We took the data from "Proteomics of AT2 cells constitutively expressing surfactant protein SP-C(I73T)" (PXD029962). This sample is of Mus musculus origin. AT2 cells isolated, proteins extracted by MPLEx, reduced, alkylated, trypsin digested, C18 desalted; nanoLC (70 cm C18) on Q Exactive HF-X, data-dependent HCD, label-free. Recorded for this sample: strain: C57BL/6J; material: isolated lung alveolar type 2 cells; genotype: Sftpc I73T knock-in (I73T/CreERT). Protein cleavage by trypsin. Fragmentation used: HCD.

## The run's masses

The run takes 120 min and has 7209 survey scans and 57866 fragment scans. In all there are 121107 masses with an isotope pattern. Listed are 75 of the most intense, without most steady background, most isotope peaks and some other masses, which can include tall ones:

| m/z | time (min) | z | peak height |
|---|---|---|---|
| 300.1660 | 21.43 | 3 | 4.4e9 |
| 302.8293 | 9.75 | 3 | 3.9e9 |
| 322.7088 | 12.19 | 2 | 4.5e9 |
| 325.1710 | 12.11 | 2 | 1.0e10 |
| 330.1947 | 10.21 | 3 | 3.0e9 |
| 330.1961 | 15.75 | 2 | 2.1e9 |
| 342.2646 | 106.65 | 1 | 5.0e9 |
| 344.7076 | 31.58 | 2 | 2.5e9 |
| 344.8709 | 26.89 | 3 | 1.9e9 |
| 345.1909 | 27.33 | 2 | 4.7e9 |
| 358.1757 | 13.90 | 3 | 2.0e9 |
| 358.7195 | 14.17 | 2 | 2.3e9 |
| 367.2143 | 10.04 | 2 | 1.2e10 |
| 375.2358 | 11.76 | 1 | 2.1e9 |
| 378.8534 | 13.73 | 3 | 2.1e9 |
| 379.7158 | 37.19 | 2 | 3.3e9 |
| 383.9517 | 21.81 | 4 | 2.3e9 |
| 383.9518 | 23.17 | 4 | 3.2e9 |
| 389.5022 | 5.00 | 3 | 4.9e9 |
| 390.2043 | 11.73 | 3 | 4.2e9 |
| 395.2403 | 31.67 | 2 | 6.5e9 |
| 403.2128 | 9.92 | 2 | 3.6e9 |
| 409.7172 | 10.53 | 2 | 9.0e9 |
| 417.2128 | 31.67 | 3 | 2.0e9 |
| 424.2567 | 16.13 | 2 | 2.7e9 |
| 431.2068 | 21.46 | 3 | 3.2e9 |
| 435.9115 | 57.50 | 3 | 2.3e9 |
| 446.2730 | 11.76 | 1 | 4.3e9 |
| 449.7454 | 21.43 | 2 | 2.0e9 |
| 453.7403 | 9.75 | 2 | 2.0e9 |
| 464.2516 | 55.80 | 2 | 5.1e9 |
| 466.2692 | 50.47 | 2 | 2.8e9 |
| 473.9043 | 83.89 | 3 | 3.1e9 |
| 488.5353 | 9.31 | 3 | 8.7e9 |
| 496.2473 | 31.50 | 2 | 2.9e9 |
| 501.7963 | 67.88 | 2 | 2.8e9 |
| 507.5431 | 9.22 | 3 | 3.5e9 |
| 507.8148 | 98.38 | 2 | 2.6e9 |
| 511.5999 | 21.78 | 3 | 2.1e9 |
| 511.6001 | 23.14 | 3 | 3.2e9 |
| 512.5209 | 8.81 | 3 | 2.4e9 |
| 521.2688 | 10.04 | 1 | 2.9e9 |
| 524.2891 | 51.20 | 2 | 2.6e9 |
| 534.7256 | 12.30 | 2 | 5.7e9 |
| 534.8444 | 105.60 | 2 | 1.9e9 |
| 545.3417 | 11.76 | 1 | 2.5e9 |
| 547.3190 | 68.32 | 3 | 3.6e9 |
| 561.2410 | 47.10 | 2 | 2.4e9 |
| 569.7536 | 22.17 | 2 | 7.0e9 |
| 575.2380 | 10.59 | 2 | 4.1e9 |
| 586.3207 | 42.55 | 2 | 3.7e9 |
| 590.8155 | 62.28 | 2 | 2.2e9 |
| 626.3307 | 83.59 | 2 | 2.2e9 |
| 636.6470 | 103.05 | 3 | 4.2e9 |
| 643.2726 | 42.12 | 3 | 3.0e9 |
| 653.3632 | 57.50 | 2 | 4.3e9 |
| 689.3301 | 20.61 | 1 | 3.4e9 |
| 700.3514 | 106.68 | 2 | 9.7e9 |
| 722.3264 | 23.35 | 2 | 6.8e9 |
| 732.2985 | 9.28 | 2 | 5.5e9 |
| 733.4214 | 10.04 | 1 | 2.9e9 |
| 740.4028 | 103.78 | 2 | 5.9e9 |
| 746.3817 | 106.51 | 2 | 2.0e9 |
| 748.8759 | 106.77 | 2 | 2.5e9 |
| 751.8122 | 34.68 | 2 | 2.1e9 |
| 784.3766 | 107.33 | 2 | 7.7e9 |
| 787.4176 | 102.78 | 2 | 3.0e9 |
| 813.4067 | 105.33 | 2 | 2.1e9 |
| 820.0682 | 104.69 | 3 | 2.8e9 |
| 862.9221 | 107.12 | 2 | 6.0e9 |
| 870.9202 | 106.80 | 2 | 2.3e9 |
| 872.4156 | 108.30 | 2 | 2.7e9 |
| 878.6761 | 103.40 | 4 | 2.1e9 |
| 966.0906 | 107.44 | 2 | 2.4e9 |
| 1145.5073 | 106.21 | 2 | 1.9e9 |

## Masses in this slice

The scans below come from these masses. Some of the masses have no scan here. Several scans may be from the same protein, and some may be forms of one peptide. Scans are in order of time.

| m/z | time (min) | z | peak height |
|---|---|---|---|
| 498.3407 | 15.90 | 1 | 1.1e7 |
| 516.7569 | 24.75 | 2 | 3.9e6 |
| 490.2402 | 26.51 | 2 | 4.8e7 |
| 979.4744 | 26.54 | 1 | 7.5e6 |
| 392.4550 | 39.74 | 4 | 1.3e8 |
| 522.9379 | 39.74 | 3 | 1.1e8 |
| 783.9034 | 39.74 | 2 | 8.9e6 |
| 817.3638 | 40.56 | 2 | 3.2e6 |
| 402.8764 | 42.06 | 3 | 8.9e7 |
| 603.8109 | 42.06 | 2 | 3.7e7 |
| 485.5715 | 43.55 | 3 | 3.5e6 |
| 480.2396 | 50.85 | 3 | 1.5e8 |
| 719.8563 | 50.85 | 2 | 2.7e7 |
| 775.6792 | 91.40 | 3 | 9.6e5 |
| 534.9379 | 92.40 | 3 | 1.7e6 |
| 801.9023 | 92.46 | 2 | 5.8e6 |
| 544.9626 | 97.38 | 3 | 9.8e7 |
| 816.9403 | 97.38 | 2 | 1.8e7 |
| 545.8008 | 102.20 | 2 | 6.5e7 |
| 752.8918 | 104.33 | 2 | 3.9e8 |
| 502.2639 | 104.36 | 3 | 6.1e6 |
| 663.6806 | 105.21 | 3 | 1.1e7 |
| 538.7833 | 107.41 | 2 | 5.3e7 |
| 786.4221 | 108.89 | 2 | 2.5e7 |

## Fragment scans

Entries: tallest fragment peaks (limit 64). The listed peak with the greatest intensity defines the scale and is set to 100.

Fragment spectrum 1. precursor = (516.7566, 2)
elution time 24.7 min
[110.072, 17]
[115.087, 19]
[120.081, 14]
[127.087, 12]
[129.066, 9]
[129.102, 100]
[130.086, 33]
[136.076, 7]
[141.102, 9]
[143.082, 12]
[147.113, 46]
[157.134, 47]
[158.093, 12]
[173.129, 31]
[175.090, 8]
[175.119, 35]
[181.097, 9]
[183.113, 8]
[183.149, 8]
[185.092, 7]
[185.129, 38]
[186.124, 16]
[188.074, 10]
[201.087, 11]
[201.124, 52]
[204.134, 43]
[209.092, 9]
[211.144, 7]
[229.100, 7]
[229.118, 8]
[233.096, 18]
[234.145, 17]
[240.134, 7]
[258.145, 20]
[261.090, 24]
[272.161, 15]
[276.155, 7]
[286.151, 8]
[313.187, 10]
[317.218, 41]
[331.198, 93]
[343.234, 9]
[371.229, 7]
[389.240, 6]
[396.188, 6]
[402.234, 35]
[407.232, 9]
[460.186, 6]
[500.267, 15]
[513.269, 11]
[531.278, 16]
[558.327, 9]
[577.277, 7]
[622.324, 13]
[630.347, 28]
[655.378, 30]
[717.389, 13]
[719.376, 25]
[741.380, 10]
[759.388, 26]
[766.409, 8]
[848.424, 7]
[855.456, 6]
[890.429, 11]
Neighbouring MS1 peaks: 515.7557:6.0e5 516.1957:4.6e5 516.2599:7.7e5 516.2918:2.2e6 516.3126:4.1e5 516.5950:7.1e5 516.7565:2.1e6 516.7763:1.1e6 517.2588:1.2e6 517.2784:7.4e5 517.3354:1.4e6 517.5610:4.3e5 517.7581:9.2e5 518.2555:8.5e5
Suggested sequence: AAMEVEAPSK
Probability: 99%
Peak assignments: 115.087 = a2; 129.102 = y1-18; 130.086 = y1-17; 143.082 = b2; 147.113 = y1; 234.145 = y2; 313.187 = y3-18; 331.198 = y3; 402.234 = y4; 513.269 = y5-18; 531.278 = y5; 630.347 = y6; 741.380 = y7-18; 759.388 = y7; 890.429 = y8
Probably mixed in: LAEPSQM(+15.99)LK (2+), giving 185.129 = b2; 407.232 = y3; 622.324 = y5; 719.376 = y6; 848.424 = y7

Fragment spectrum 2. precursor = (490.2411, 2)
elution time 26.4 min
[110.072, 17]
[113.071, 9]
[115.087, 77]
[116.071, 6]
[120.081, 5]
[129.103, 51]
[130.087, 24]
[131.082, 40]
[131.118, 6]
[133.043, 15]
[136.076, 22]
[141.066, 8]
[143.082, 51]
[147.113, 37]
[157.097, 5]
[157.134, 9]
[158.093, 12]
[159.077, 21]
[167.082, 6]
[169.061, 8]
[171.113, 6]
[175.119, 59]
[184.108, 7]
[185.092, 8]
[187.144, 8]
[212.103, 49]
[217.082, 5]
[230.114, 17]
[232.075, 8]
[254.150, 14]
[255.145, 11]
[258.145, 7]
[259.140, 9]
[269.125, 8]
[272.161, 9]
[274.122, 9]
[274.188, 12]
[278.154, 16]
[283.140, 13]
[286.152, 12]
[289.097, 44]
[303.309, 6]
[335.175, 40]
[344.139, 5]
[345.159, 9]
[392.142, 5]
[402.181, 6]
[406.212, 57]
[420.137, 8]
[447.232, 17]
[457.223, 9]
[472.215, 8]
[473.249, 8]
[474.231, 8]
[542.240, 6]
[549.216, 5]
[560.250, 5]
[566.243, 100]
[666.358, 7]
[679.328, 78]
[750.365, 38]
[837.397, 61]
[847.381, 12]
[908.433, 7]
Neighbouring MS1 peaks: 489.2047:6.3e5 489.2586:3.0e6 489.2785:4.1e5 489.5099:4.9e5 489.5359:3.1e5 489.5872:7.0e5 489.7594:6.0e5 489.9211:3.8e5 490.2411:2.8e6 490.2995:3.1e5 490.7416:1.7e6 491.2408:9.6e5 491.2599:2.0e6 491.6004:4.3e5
Suggested sequence: AASALC(+57.02)AGMK
Probability: 99%
Peak assignments: 115.087 = a2; 129.103 = y1-18; 130.087 = y1-17; 131.082 = int AS-28; 133.043 = imm. C(cam); 141.066 = int AS-18; 143.082 = b2; 147.113 = y1; 159.077 = int AS; 212.103 = b3-18; 230.114 = b3; 232.075 = int C(+57.02)A; 254.150 = int SAL-18; 272.161 = int SAL; 274.122 = int LC(+57.02); 278.154 = y2; 283.140 = b4-18; 289.097 = int C(+57.02)AG; 335.175 = y3; 345.159 = int ALC(+57.02); 402.181 = int LC(+57.02)AG; 406.212 = y4; 420.137 = int C(+57.02)AGM; 549.216 = y5-17; 566.243 = y5; 679.328 = y6; 750.365 = y7; 837.397 = y8; 908.433 = y9

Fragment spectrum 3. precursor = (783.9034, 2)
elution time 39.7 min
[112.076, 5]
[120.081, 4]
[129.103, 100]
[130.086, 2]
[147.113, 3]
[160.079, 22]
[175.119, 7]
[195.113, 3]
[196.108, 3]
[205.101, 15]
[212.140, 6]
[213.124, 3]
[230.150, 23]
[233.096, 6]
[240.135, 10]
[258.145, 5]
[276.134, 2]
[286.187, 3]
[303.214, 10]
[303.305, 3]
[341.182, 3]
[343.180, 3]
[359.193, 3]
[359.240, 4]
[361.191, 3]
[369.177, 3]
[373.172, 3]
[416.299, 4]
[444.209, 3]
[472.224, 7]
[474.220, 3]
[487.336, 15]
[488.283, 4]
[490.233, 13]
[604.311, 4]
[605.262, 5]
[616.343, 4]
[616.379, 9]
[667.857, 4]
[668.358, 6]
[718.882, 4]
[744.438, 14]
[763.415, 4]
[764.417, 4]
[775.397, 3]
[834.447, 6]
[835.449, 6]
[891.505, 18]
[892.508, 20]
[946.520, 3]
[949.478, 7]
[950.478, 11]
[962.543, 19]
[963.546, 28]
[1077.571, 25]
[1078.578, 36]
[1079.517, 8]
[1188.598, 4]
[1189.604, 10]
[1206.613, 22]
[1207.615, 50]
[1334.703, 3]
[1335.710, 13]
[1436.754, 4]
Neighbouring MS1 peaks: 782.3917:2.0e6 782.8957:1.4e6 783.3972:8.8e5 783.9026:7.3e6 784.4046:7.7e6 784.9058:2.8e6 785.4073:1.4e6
Suggested sequence: MTKEDAFQEAIRK
Probability: 99%
Peak assignments: 120.081 = imm. F; 129.103 = y1-18; 130.086 = y1-17; 147.113 = y1; 205.101 = a2; 233.096 = b2; 286.187 = y2-17; 303.214 = y2; 341.182 = int TKE-18; 343.180 = b3-18; 359.193 = int TKE; 361.191 = b3; 373.172 = int KED; 416.299 = y3; 444.209 = int KEDA; 472.224 = b4-18; 474.220 = int TKED; 487.336 = y4; 490.233 = b4; 605.262 = b5; 616.379 = y5; 667.857 = y11^2; 744.438 = y6; 891.505 = y7; 962.543 = y8; 1077.571 = y9; 1188.598 = y10-18; 1206.613 = y10; 1334.703 = y11

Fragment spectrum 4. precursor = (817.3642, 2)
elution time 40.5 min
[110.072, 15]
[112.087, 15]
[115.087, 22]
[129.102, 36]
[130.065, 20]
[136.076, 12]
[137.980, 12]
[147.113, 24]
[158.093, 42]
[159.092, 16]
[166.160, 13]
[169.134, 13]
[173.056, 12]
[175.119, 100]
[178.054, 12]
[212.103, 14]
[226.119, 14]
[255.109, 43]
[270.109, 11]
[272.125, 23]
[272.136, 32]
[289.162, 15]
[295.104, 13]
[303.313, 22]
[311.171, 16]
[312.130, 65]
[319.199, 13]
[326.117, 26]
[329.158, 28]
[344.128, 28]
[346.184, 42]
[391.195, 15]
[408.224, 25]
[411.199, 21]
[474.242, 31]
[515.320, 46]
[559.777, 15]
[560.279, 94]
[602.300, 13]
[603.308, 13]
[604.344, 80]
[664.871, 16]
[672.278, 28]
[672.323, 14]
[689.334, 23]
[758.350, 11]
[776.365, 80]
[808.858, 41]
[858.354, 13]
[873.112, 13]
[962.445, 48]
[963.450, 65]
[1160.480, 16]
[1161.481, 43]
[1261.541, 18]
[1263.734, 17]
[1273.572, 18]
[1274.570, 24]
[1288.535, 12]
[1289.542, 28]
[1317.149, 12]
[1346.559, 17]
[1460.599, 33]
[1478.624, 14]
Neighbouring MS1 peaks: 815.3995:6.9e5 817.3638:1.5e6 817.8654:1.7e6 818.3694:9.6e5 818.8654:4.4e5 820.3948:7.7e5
Suggested sequence: C(+39.99)TVGDRWSSQQGNR
Probability: 70%
Peak assignments: 112.087 = imm. R-17; 158.093 = y1-17; 159.092 = imm. W; 175.119 = y1; 272.125 = int VGD; 272.136 = y2-17; 289.162 = y2; 326.117 = b3-18; 329.158 = y3-17; 344.128 = b3; 346.184 = y3; 474.242 = y4; 559.777 = y9^2; 602.300 = y5; 672.278 = b6; 689.334 = y6; 758.350 = y7-18; 776.365 = y7; 858.354 = b7; 962.445 = y8; 1160.480 = b10; 1273.572 = y11-17; 1274.570 = y11-17 isotope; 1288.535 = b11

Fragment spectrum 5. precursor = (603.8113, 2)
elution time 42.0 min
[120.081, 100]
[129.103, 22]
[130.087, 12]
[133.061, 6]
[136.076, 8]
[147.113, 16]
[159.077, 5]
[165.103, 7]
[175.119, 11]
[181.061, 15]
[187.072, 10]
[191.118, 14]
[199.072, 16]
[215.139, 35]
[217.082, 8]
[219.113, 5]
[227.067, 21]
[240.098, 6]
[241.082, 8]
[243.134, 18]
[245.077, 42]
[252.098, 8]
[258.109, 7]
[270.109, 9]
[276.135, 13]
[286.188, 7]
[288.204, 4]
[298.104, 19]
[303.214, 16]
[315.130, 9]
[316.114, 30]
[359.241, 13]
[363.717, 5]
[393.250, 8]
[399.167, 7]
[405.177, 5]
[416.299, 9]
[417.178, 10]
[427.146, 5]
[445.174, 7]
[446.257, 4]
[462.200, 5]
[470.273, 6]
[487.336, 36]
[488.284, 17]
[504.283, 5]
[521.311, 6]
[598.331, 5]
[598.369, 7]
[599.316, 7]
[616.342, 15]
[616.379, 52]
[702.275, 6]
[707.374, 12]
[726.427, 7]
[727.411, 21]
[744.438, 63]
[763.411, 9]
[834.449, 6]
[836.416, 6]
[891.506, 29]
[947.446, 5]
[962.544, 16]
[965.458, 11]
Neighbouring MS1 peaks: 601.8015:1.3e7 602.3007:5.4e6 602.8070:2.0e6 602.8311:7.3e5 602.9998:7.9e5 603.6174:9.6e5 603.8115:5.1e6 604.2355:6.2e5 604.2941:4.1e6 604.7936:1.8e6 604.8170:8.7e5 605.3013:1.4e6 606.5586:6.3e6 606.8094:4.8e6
Relative to scan 3, this peptide measures about 360.18 Da lighter. The peaks in common include that scan's y1, y2, y3, y4, y5, y6, y7 and y8. Moved by the same mass: scan 3's b5 to 245.077 (b2 here).
Suggested sequence: EDAFQEAIRK
Probability: 99%
Peak assignments: 120.081 = imm. F; 129.103 = y1-18; 130.087 = y1-17; 147.113 = y1; 159.077 = int DA-28; 187.072 = int DA; 191.118 = int AF-28; 217.082 = a2; 219.113 = int AF; 227.067 = b2-18; 240.098 = int QE-18; 245.077 = b2; 258.109 = int QE; 276.135 = int FQ; 286.188 = y2-17; 298.104 = b3-18; 303.214 = y2; 316.114 = b3; 363.717 = y6-18^2; 405.177 = int FQE; 416.299 = y3; 445.174 = b4-18; 446.257 = y7^2; 462.200 = int DAFQ; 470.273 = int EAIR; 487.336 = y4; 598.369 = y5-18; 616.379 = y5; 702.275 = b6-18; 726.427 = y6-18; 727.411 = y6-17; 744.438 = y6; 891.506 = y7; 962.544 = y8

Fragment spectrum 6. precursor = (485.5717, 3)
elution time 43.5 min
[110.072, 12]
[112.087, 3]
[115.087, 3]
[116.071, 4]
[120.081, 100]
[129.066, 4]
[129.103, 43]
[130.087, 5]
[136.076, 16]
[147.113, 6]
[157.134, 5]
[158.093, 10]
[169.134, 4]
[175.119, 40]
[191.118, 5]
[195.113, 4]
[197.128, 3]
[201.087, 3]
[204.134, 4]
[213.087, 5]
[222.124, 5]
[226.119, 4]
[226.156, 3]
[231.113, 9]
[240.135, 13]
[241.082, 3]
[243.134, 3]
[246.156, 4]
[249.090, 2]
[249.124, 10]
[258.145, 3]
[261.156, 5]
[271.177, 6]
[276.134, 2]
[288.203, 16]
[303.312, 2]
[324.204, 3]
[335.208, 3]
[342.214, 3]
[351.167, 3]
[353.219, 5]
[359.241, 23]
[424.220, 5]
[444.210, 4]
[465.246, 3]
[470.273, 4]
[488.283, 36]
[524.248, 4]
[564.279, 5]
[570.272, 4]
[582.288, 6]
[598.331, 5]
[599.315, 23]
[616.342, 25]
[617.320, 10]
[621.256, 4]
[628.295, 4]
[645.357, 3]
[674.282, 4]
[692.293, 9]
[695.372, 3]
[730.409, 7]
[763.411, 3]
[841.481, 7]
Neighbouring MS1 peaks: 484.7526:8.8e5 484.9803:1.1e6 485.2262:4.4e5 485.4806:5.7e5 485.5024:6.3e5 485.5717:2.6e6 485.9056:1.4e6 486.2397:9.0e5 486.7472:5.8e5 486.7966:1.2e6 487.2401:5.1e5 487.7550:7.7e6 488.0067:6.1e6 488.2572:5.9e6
Suggested sequence: M(+15.99)TKEDAFQEAIR
Probability: 99%
Peak assignments: 112.087 = imm. R-17; 120.081 = imm. F; 158.093 = y1-17; 175.119 = y1; 201.087 = int EA; 240.135 = int KE-18; 249.090 = b2; 258.145 = int KE; 271.177 = y2-17; 276.134 = int FQ; 288.203 = y2; 342.214 = y3-17; 359.241 = y3; 444.210 = int KEDA; 470.273 = y4-18; 488.283 = y4; 598.331 = y5-18; 599.315 = y5-17; 616.342 = y5; 621.256 = b5; 628.295 = b6-64; 674.282 = b6-18; 692.293 = b6; 763.411 = y6

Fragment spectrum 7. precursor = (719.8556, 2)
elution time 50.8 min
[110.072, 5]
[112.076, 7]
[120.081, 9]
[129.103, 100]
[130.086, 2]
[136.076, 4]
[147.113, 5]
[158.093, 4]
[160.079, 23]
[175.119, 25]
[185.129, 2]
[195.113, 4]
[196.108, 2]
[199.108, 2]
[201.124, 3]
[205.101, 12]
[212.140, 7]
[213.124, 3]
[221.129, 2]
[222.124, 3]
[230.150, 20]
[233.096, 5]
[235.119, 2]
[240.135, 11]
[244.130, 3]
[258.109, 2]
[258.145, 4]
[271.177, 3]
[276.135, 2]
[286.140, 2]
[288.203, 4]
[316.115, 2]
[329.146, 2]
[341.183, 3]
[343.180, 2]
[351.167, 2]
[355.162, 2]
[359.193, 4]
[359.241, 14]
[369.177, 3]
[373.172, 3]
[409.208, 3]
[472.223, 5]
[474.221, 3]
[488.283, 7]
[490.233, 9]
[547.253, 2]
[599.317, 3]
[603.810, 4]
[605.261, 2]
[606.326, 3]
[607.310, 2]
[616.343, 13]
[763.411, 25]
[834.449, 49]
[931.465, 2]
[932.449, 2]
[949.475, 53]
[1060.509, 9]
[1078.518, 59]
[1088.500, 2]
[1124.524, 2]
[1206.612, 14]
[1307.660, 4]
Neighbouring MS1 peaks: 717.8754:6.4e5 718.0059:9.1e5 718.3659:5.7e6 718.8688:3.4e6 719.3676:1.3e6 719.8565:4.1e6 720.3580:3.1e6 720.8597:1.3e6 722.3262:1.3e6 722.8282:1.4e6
Against scan 6, this peptide measures about 16.00 Da lighter. The peaks in common include scan 6's y1, y2, y3, y4, y5 and y6. Shifted by that mass: scan 6's b2 to 233.096, b5 to 605.261.
Suggested sequence: MTKEDAFQEAIR
Probability: 99%
Peak assignments: 120.081 = imm. F; 158.093 = y1-17; 175.119 = y1; 185.129 = int AI; 205.101 = a2; 212.140 = int TK-18; 230.150 = int TK; 233.096 = b2; 240.135 = int KE-18; 258.109 = int QE; 258.145 = int KE; 271.177 = y2-17; 276.135 = int FQ; 288.203 = y2; 316.115 = int EDA; 329.146 = int QEA; 341.183 = int TKE-18; 343.180 = b3-18; 355.162 = int KED-18; 359.193 = int TKE; 359.241 = y3; 373.172 = int KED; 472.223 = b4-18; 474.221 = int TKED; 488.283 = y4; 490.233 = b4; 599.317 = y5-17; 603.810 = y10^2; 605.261 = b5; 616.343 = y5; 763.411 = y6; 834.449 = y7; 931.465 = y8-18; 932.449 = y8-17; 949.475 = y8; 1060.509 = y9-18; 1078.518 = y9; 1206.612 = y10; 1307.660 = y11

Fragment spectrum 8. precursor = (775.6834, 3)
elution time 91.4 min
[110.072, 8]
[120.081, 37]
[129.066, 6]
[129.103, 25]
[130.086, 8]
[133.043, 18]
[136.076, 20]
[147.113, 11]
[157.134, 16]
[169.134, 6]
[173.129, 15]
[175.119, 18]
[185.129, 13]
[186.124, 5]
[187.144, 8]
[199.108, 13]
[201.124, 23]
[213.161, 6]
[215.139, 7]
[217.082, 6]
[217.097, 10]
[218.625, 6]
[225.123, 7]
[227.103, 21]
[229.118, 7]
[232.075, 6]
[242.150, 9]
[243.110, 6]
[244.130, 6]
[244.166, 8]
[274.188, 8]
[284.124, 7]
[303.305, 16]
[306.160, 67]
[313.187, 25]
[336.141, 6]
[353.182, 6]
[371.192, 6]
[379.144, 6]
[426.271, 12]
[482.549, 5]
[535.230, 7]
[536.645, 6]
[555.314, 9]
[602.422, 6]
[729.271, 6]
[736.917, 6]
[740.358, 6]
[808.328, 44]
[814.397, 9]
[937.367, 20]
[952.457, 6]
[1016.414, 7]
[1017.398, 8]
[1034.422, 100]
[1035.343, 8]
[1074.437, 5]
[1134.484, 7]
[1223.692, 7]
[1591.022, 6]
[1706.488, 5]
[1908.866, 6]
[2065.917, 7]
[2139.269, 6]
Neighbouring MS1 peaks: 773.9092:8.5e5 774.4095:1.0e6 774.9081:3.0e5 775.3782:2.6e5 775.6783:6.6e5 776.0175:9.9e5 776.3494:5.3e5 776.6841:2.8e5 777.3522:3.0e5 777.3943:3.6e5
Suggested sequence: ALQLEDGSFC(+57.02)AVPEGSENDMR
Probability: 90%
Peak assignments: 120.081 = imm. F; 133.043 = imm. C(cam); 157.134 = a2; 175.119 = y1; 185.129 = b2; 199.108 = int PE-28; 217.082 = int SE; 227.103 = int PE; 232.075 = int C(+57.02)A; 242.150 = int LQ; 284.124 = int PEG; 306.160 = y2; 313.187 = b3; 353.182 = int QLE-18; 371.192 = int QLE; 379.144 = int FC(+57.02)A; 426.271 = b4; 535.230 = y4; 555.314 = b5; 808.328 = y7; 814.397 = b8; 937.367 = y8; 1016.414 = y9-18; 1017.398 = y9-17; 1034.422 = y9

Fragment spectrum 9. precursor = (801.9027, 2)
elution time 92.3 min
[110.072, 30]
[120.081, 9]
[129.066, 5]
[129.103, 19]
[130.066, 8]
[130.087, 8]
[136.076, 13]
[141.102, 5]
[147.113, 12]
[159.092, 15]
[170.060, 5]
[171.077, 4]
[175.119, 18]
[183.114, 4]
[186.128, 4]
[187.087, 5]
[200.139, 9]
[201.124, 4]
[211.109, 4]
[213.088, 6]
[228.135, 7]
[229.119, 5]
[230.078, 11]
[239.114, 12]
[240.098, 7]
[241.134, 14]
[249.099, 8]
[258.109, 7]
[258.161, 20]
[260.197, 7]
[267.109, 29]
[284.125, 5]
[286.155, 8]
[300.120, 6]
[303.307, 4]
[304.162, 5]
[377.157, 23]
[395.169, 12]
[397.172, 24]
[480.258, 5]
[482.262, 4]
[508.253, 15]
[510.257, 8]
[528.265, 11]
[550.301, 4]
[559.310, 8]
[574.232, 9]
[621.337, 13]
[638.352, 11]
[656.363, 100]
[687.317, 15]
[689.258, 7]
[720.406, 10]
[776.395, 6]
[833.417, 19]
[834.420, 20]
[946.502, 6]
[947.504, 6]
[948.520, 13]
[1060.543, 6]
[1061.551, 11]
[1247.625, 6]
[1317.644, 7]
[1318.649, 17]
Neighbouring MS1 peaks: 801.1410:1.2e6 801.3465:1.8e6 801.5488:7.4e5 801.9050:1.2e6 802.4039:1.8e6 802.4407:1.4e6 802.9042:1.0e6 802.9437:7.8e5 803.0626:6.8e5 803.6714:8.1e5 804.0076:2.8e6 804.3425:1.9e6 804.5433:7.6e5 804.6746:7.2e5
Suggested sequence: WVEQNLGPEFVER
Probability: 99%
Peak assignments: 120.081 = imm. F; 159.092 = imm. W; 175.119 = y1; 258.161 = a2; 286.155 = b2; 304.162 = y2; 550.301 = y4; 776.395 = y6; 833.417 = y7; 834.420 = y7 isotope; 946.502 = y8; 947.504 = y8 isotope; 1060.543 = y9; 1317.644 = y11

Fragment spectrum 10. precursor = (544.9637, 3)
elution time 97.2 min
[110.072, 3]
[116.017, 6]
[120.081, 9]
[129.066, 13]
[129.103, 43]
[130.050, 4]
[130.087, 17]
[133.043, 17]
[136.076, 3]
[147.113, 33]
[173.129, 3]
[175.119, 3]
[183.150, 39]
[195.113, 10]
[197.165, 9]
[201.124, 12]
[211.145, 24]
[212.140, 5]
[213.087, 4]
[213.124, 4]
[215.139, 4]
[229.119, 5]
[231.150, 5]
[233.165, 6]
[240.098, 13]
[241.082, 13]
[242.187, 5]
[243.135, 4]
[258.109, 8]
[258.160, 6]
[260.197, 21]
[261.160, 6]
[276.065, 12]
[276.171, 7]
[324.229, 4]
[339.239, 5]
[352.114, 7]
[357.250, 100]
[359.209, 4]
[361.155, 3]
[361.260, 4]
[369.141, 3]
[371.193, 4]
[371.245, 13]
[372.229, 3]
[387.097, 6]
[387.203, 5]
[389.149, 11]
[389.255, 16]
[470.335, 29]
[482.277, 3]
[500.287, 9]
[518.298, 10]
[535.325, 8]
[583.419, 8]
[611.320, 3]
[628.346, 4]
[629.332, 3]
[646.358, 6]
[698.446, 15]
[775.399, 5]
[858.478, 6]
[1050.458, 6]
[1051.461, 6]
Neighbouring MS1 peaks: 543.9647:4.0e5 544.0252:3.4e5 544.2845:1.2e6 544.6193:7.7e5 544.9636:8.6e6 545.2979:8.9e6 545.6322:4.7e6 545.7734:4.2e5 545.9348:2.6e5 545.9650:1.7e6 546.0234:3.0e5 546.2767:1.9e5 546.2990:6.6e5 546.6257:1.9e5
Suggested sequence: KFLEQEC(+57.02)DILPLK
Probability: 99%
Peak assignments: 120.081 = imm. F; 129.103 = y1-18; 130.087 = y1-17; 133.043 = imm. C(cam); 147.113 = y1; 183.150 = int LP-28; 201.124 = int DI-28; 211.145 = int LP; 215.139 = int LE-28; 229.119 = int DI; 233.165 = int FL-28; 240.098 = int EQ-18; 242.187 = y2-18; 243.135 = int LE; 258.109 = int EQ; 258.160 = b2-18; 260.197 = y2; 261.160 = int FL; 276.065 = int C(+57.02)D; 276.171 = b2; 324.229 = int ILP; 339.239 = y3-18; 357.250 = y3; 361.260 = a3; 371.193 = int LEQ; 371.245 = b3-18; 372.229 = b3-17; 389.149 = int C(+57.02)DI; 389.255 = b3; 470.335 = y4; 500.287 = b4-18; 518.298 = b4; 583.419 = y5; 628.346 = b5-18; 629.332 = b5-17; 646.358 = b5; 698.446 = y6; 775.399 = b6; 858.478 = y7; 1050.458 = b8; 1051.461 = b8 isotope

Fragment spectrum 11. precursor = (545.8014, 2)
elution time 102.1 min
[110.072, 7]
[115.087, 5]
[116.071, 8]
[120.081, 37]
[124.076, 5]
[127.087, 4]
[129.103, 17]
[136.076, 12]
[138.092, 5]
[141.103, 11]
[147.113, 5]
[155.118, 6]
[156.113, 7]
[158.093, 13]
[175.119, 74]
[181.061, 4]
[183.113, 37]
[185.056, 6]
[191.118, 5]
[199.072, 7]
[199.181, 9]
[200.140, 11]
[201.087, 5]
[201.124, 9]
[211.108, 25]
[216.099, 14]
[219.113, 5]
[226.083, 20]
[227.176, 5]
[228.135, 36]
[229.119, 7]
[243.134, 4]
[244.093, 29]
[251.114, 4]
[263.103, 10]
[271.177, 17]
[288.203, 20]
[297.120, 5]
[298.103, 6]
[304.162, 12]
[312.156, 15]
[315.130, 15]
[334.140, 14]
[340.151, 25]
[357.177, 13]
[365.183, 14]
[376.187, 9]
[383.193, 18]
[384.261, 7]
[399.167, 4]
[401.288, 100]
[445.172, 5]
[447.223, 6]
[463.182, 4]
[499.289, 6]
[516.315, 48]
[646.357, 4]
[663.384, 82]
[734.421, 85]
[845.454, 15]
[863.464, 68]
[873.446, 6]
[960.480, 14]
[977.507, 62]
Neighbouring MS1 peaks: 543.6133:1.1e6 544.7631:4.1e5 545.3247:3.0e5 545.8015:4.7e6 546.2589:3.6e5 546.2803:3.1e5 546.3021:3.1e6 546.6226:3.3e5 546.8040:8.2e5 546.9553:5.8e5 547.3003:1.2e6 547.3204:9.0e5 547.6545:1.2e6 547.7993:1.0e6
Suggested sequence: INEAFDLLR
Probability: 99%
Peak assignments: 120.081 = imm. F; 158.093 = y1-17; 175.119 = y1; 191.118 = int AF-28; 199.181 = int LL-28; 200.140 = a2; 201.087 = int EA; 201.124 = int DL-28; 211.108 = b2-17; 216.099 = int NE-28; 219.113 = int AF; 226.083 = int NE-18; 227.176 = int LL; 228.135 = b2; 229.119 = int DL; 244.093 = int NE; 263.103 = int FD; 271.177 = y2-17; 288.203 = y2; 297.120 = int NEA-18; 315.130 = int NEA; 334.140 = int AFD; 340.151 = b3-17; 357.177 = b3; 376.187 = int FDL; 384.261 = y3-17; 401.288 = y3; 447.223 = int AFDL; 463.182 = int EAFD; 499.289 = y4-17; 516.315 = y4; 646.357 = y5-17; 663.384 = y5; 734.421 = y6; 845.454 = y7-18; 863.464 = y7; 960.480 = y8-17; 977.507 = y8

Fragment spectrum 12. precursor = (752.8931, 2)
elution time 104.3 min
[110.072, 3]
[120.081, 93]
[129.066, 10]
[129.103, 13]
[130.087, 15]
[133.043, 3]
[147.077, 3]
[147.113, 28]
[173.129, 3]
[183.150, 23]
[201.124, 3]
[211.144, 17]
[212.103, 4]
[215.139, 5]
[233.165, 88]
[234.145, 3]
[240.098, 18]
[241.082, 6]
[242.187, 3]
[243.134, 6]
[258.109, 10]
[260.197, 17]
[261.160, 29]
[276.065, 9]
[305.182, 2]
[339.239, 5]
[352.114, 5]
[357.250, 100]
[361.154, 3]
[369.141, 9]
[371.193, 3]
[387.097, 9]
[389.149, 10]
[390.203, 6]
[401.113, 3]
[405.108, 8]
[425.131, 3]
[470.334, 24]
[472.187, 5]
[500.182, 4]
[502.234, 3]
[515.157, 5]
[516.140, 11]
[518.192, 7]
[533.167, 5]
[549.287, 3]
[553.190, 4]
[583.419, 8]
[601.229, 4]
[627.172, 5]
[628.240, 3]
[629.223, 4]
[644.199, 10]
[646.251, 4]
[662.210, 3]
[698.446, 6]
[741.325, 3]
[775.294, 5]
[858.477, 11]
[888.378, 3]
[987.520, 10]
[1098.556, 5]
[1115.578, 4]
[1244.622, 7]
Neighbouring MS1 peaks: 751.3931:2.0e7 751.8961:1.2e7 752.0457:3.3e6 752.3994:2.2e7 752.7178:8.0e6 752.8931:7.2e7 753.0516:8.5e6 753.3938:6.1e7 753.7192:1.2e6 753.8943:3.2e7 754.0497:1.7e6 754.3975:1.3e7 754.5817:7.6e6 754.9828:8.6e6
Relative to scan 10, the neutral mass is about 128.10 Da lighter. Recurring here: that scan's y1, y2, y3, y4, y5, y6 and y7. Shifted by that mass: that scan's b3 to 261.160 (b2 here), b4 to 390.203 (b3 here).
Suggested sequence: FLEQEC(+57.02)DILPLK
Probability: 99%
Peak assignments: 120.081 = imm. F; 129.103 = y1-18; 130.087 = y1-17; 133.043 = imm. C(cam); 147.113 = y1; 183.150 = int LP-28; 211.144 = int LP; 215.139 = int LE-28; 233.165 = a2; 240.098 = int EQ-18; 242.187 = y2-18; 243.134 = int LE; 258.109 = int EQ; 260.197 = y2; 261.160 = b2; 276.065 = int C(+57.02)D; 339.239 = y3-18; 357.250 = y3; 371.193 = int LEQ; 387.097 = int EC(+57.02)D-18; 389.149 = int C(+57.02)DI; 390.203 = b3; 405.108 = int EC(+57.02)D; 470.334 = y4; 502.234 = int C(+57.02)DIL; 518.192 = int EC(+57.02)DI; 533.167 = int QEC(+57.02)D; 549.287 = y9-18^2; 583.419 = y5; 698.446 = y6; 858.477 = y7; 987.520 = y8; 1098.556 = y9-17; 1115.578 = y9; 1244.622 = y10

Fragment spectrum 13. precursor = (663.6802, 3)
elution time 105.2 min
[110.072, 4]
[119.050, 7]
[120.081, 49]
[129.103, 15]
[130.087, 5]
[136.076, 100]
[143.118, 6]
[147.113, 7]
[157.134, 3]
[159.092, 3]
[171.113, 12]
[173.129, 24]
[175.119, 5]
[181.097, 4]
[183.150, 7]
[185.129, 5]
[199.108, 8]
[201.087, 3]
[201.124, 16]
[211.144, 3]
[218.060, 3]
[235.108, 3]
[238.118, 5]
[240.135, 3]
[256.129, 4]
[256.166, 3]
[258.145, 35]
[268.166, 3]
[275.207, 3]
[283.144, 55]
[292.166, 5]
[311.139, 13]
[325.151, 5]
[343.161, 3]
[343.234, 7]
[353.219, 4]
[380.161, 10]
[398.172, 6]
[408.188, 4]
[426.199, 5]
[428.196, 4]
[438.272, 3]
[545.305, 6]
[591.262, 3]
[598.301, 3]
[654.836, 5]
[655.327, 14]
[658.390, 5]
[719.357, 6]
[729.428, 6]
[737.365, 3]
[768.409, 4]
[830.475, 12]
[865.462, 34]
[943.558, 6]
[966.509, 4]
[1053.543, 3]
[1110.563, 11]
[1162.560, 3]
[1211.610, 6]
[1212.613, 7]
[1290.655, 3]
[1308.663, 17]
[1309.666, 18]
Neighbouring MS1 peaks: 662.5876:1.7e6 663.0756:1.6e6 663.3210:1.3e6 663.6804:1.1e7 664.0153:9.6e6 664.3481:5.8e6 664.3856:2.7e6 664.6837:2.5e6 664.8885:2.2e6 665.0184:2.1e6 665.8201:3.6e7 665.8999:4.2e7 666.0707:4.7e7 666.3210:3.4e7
Suggested sequence: YFSLGLPTGSTPLGC(+57.02)YKK
Probability: 99%
Peak assignments: 120.081 = imm. F; 129.103 = y1-18; 130.087 = y1-17; 136.076 = imm. Y; 143.118 = int LG-28; 147.113 = y1; 171.113 = int LG; 173.129 = int SL-28; 181.097 = int PT-18; 183.150 = int LP-28; 199.108 = int PT; 201.124 = int SL; 211.144 = int LP; 218.060 = int GC(+57.02); 235.108 = int FS; 238.118 = int PTG-18; 240.135 = int SLG-18; 256.129 = int PTG; 258.145 = int SLG; 268.166 = int GLP; 275.207 = y2; 283.144 = a2; 292.166 = int YK; 311.139 = b2; 343.161 = int PTGS; 380.161 = b3-18; 398.172 = b3; 428.196 = int PLGC(+57.02); 438.272 = y3; 591.262 = int PLGC(+57.02)Y; 598.301 = y4; 654.836 = y12^2; 655.327 = y5; 719.357 = int PLGC(+57.02)YK; 768.409 = y6; 865.462 = y7; 966.509 = y8; 1053.543 = y9; 1110.563 = y10; 1211.610 = y11; 1212.613 = y11 isotope; 1290.655 = y12-18; 1308.663 = y12; 1309.666 = y12 isotope

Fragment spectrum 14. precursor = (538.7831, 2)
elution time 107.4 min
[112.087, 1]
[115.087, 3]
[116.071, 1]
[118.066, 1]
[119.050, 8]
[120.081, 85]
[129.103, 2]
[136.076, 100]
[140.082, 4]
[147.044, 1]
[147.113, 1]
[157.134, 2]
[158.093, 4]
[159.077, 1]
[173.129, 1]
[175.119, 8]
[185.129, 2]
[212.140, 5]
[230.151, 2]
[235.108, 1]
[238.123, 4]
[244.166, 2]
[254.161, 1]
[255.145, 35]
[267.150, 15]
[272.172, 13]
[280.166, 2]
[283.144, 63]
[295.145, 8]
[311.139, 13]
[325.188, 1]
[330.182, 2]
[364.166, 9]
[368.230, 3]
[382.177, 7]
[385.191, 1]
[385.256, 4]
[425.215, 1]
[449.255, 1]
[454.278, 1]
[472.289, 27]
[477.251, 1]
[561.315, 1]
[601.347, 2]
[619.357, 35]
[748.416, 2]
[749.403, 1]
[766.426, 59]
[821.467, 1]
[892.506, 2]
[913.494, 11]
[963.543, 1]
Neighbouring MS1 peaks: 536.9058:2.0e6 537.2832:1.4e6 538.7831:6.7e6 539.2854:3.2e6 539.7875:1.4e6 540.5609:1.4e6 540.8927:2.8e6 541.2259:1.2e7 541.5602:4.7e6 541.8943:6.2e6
Suggested sequence: YFFFSLPR
Probability: 99%
Peak assignments: 112.087 = imm. R-17; 120.081 = imm. F; 136.076 = imm. Y; 158.093 = y1-17; 175.119 = y1; 235.108 = int FS; 254.161 = y2-18; 255.145 = y2-17; 267.150 = int FF-28; 272.172 = y2; 283.144 = a2; 295.145 = int FF; 311.139 = b2; 364.166 = int FFS-18; 368.230 = y3-17; 382.177 = int FFS; 385.256 = y3; 454.278 = y4-18; 472.289 = y4; 601.347 = y5-18; 619.357 = y5; 748.416 = y6-18; 749.403 = y6-17; 766.426 = y6; 913.494 = y7

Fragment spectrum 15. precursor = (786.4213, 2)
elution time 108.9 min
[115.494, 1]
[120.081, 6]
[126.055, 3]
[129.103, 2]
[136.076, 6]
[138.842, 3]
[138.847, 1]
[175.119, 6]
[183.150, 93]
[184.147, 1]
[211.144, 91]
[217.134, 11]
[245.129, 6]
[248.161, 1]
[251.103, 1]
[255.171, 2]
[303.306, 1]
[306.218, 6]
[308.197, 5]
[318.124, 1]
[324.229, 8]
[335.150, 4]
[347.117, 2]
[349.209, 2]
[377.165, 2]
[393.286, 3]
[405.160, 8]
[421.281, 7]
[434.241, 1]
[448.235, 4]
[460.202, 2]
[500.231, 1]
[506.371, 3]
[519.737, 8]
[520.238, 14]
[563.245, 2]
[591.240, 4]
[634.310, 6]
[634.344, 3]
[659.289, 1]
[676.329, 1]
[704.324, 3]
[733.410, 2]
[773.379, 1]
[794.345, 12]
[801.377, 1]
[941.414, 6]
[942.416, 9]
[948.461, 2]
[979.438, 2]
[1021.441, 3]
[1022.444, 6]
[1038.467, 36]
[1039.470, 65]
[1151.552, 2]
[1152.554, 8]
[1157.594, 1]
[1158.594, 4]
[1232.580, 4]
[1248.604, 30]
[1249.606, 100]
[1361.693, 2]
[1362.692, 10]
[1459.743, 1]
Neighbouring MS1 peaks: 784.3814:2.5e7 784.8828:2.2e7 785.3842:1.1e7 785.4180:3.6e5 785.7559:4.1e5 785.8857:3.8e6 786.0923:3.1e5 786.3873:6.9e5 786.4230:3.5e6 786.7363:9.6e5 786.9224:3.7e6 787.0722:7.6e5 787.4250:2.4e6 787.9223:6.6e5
Suggested sequence: LPIPLPFC(+57.02)WLC(+57.02)R
Probability: 99%
Peak assignments: 120.081 = imm. F; 175.119 = y1; 183.150 = a2; 211.144 = b2; 217.134 = int PF-28; 245.129 = int PF; 306.218 = b3-18; 308.197 = int PIP; 318.124 = y2-17; 324.229 = b3; 335.150 = y2; 347.117 = int C(+57.02)W; 393.286 = a4; 405.160 = int PFC(+57.02); 421.281 = b4; 448.235 = y3; 460.202 = int C(+57.02)WL; 519.737 = y7^2; 591.240 = int PFC(+57.02)W; 634.310 = y4; 704.324 = int PFC(+57.02)WL; 794.345 = y5; 801.377 = int PLPFC(+57.02)W; 941.414 = y6; 1021.441 = y7-17; 1038.467 = y7; 1151.552 = y8; 1248.604 = y9; 1361.693 = y10

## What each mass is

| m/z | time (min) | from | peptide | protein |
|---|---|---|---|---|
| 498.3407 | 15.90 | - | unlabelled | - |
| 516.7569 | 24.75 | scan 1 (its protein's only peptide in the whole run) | AAMEVEAPSK | Uncharacterized protein C11orf98 homolog (Q9D937) (rests on one peptide) |
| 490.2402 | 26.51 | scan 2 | AASALC(+57.02)AGMK | Itln4 |
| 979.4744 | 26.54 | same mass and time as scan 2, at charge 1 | AASALC(+57.02)AGMK | Itln4 |
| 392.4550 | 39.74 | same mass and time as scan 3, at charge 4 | MTKEDAFQEAIRK | Sftpb |
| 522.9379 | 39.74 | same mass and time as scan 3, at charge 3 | MTKEDAFQEAIRK | Sftpb |
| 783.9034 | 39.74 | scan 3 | MTKEDAFQEAIRK | Sftpb |
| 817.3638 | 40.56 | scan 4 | C(+39.99)TVGDRWSSQQGNR (uncertain) | Itln4 (or a close relative), if the peptide is right |
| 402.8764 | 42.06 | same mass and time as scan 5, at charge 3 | EDAFQEAIRK | Sftpb |
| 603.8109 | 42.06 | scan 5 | EDAFQEAIRK | Sftpb |
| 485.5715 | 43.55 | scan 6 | M(+15.99)TKEDAFQEAIR | Sftpb |
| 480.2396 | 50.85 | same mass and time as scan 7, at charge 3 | MTKEDAFQEAIR | Sftpb |
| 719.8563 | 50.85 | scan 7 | MTKEDAFQEAIR | Sftpb |
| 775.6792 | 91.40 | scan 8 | ALQLEDGSFC(+57.02)AVPEGSENDMR | Pggt1b |
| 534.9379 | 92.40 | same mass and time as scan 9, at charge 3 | WVEQNLGPEFVER | Nt5c |
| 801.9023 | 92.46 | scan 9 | WVEQNLGPEFVER | Nt5c |
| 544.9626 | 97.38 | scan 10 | KFLEQEC(+57.02)DILPLK | Sftpb |
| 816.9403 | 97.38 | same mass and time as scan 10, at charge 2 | KFLEQEC(+57.02)DILPLK | Sftpb |
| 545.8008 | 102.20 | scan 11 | INEAFDLLR | Adh1 |
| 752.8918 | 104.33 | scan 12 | FLEQEC(+57.02)DILPLK | Sftpb |
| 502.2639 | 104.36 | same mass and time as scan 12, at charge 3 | FLEQEC(+57.02)DILPLK | Sftpb |
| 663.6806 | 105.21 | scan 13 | YFSLGLPTGSTPLGC(+57.02)YKK | Gnpda2 |
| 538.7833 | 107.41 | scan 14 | YFFFSLPR | Itln4 |
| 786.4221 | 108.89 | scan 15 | LPIPLPFC(+57.02)WLC(+57.02)R | Sftpb |

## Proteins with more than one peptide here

- Scans 2 and 14: 2 peptides of Putative intelectin 4 (Itln4, D9J346). These scans cover residues 32-39 and 246-255 of its 313 residues. Scan 4 may belong here too.
- Scans 3, 5, 6, 7, 10, 12 and 15: 6 peptides of Pulmonary surfactant-associated protein B (Sftpb, P50405). These scans cover residues 81-105 and 192-203 of its 377 residues.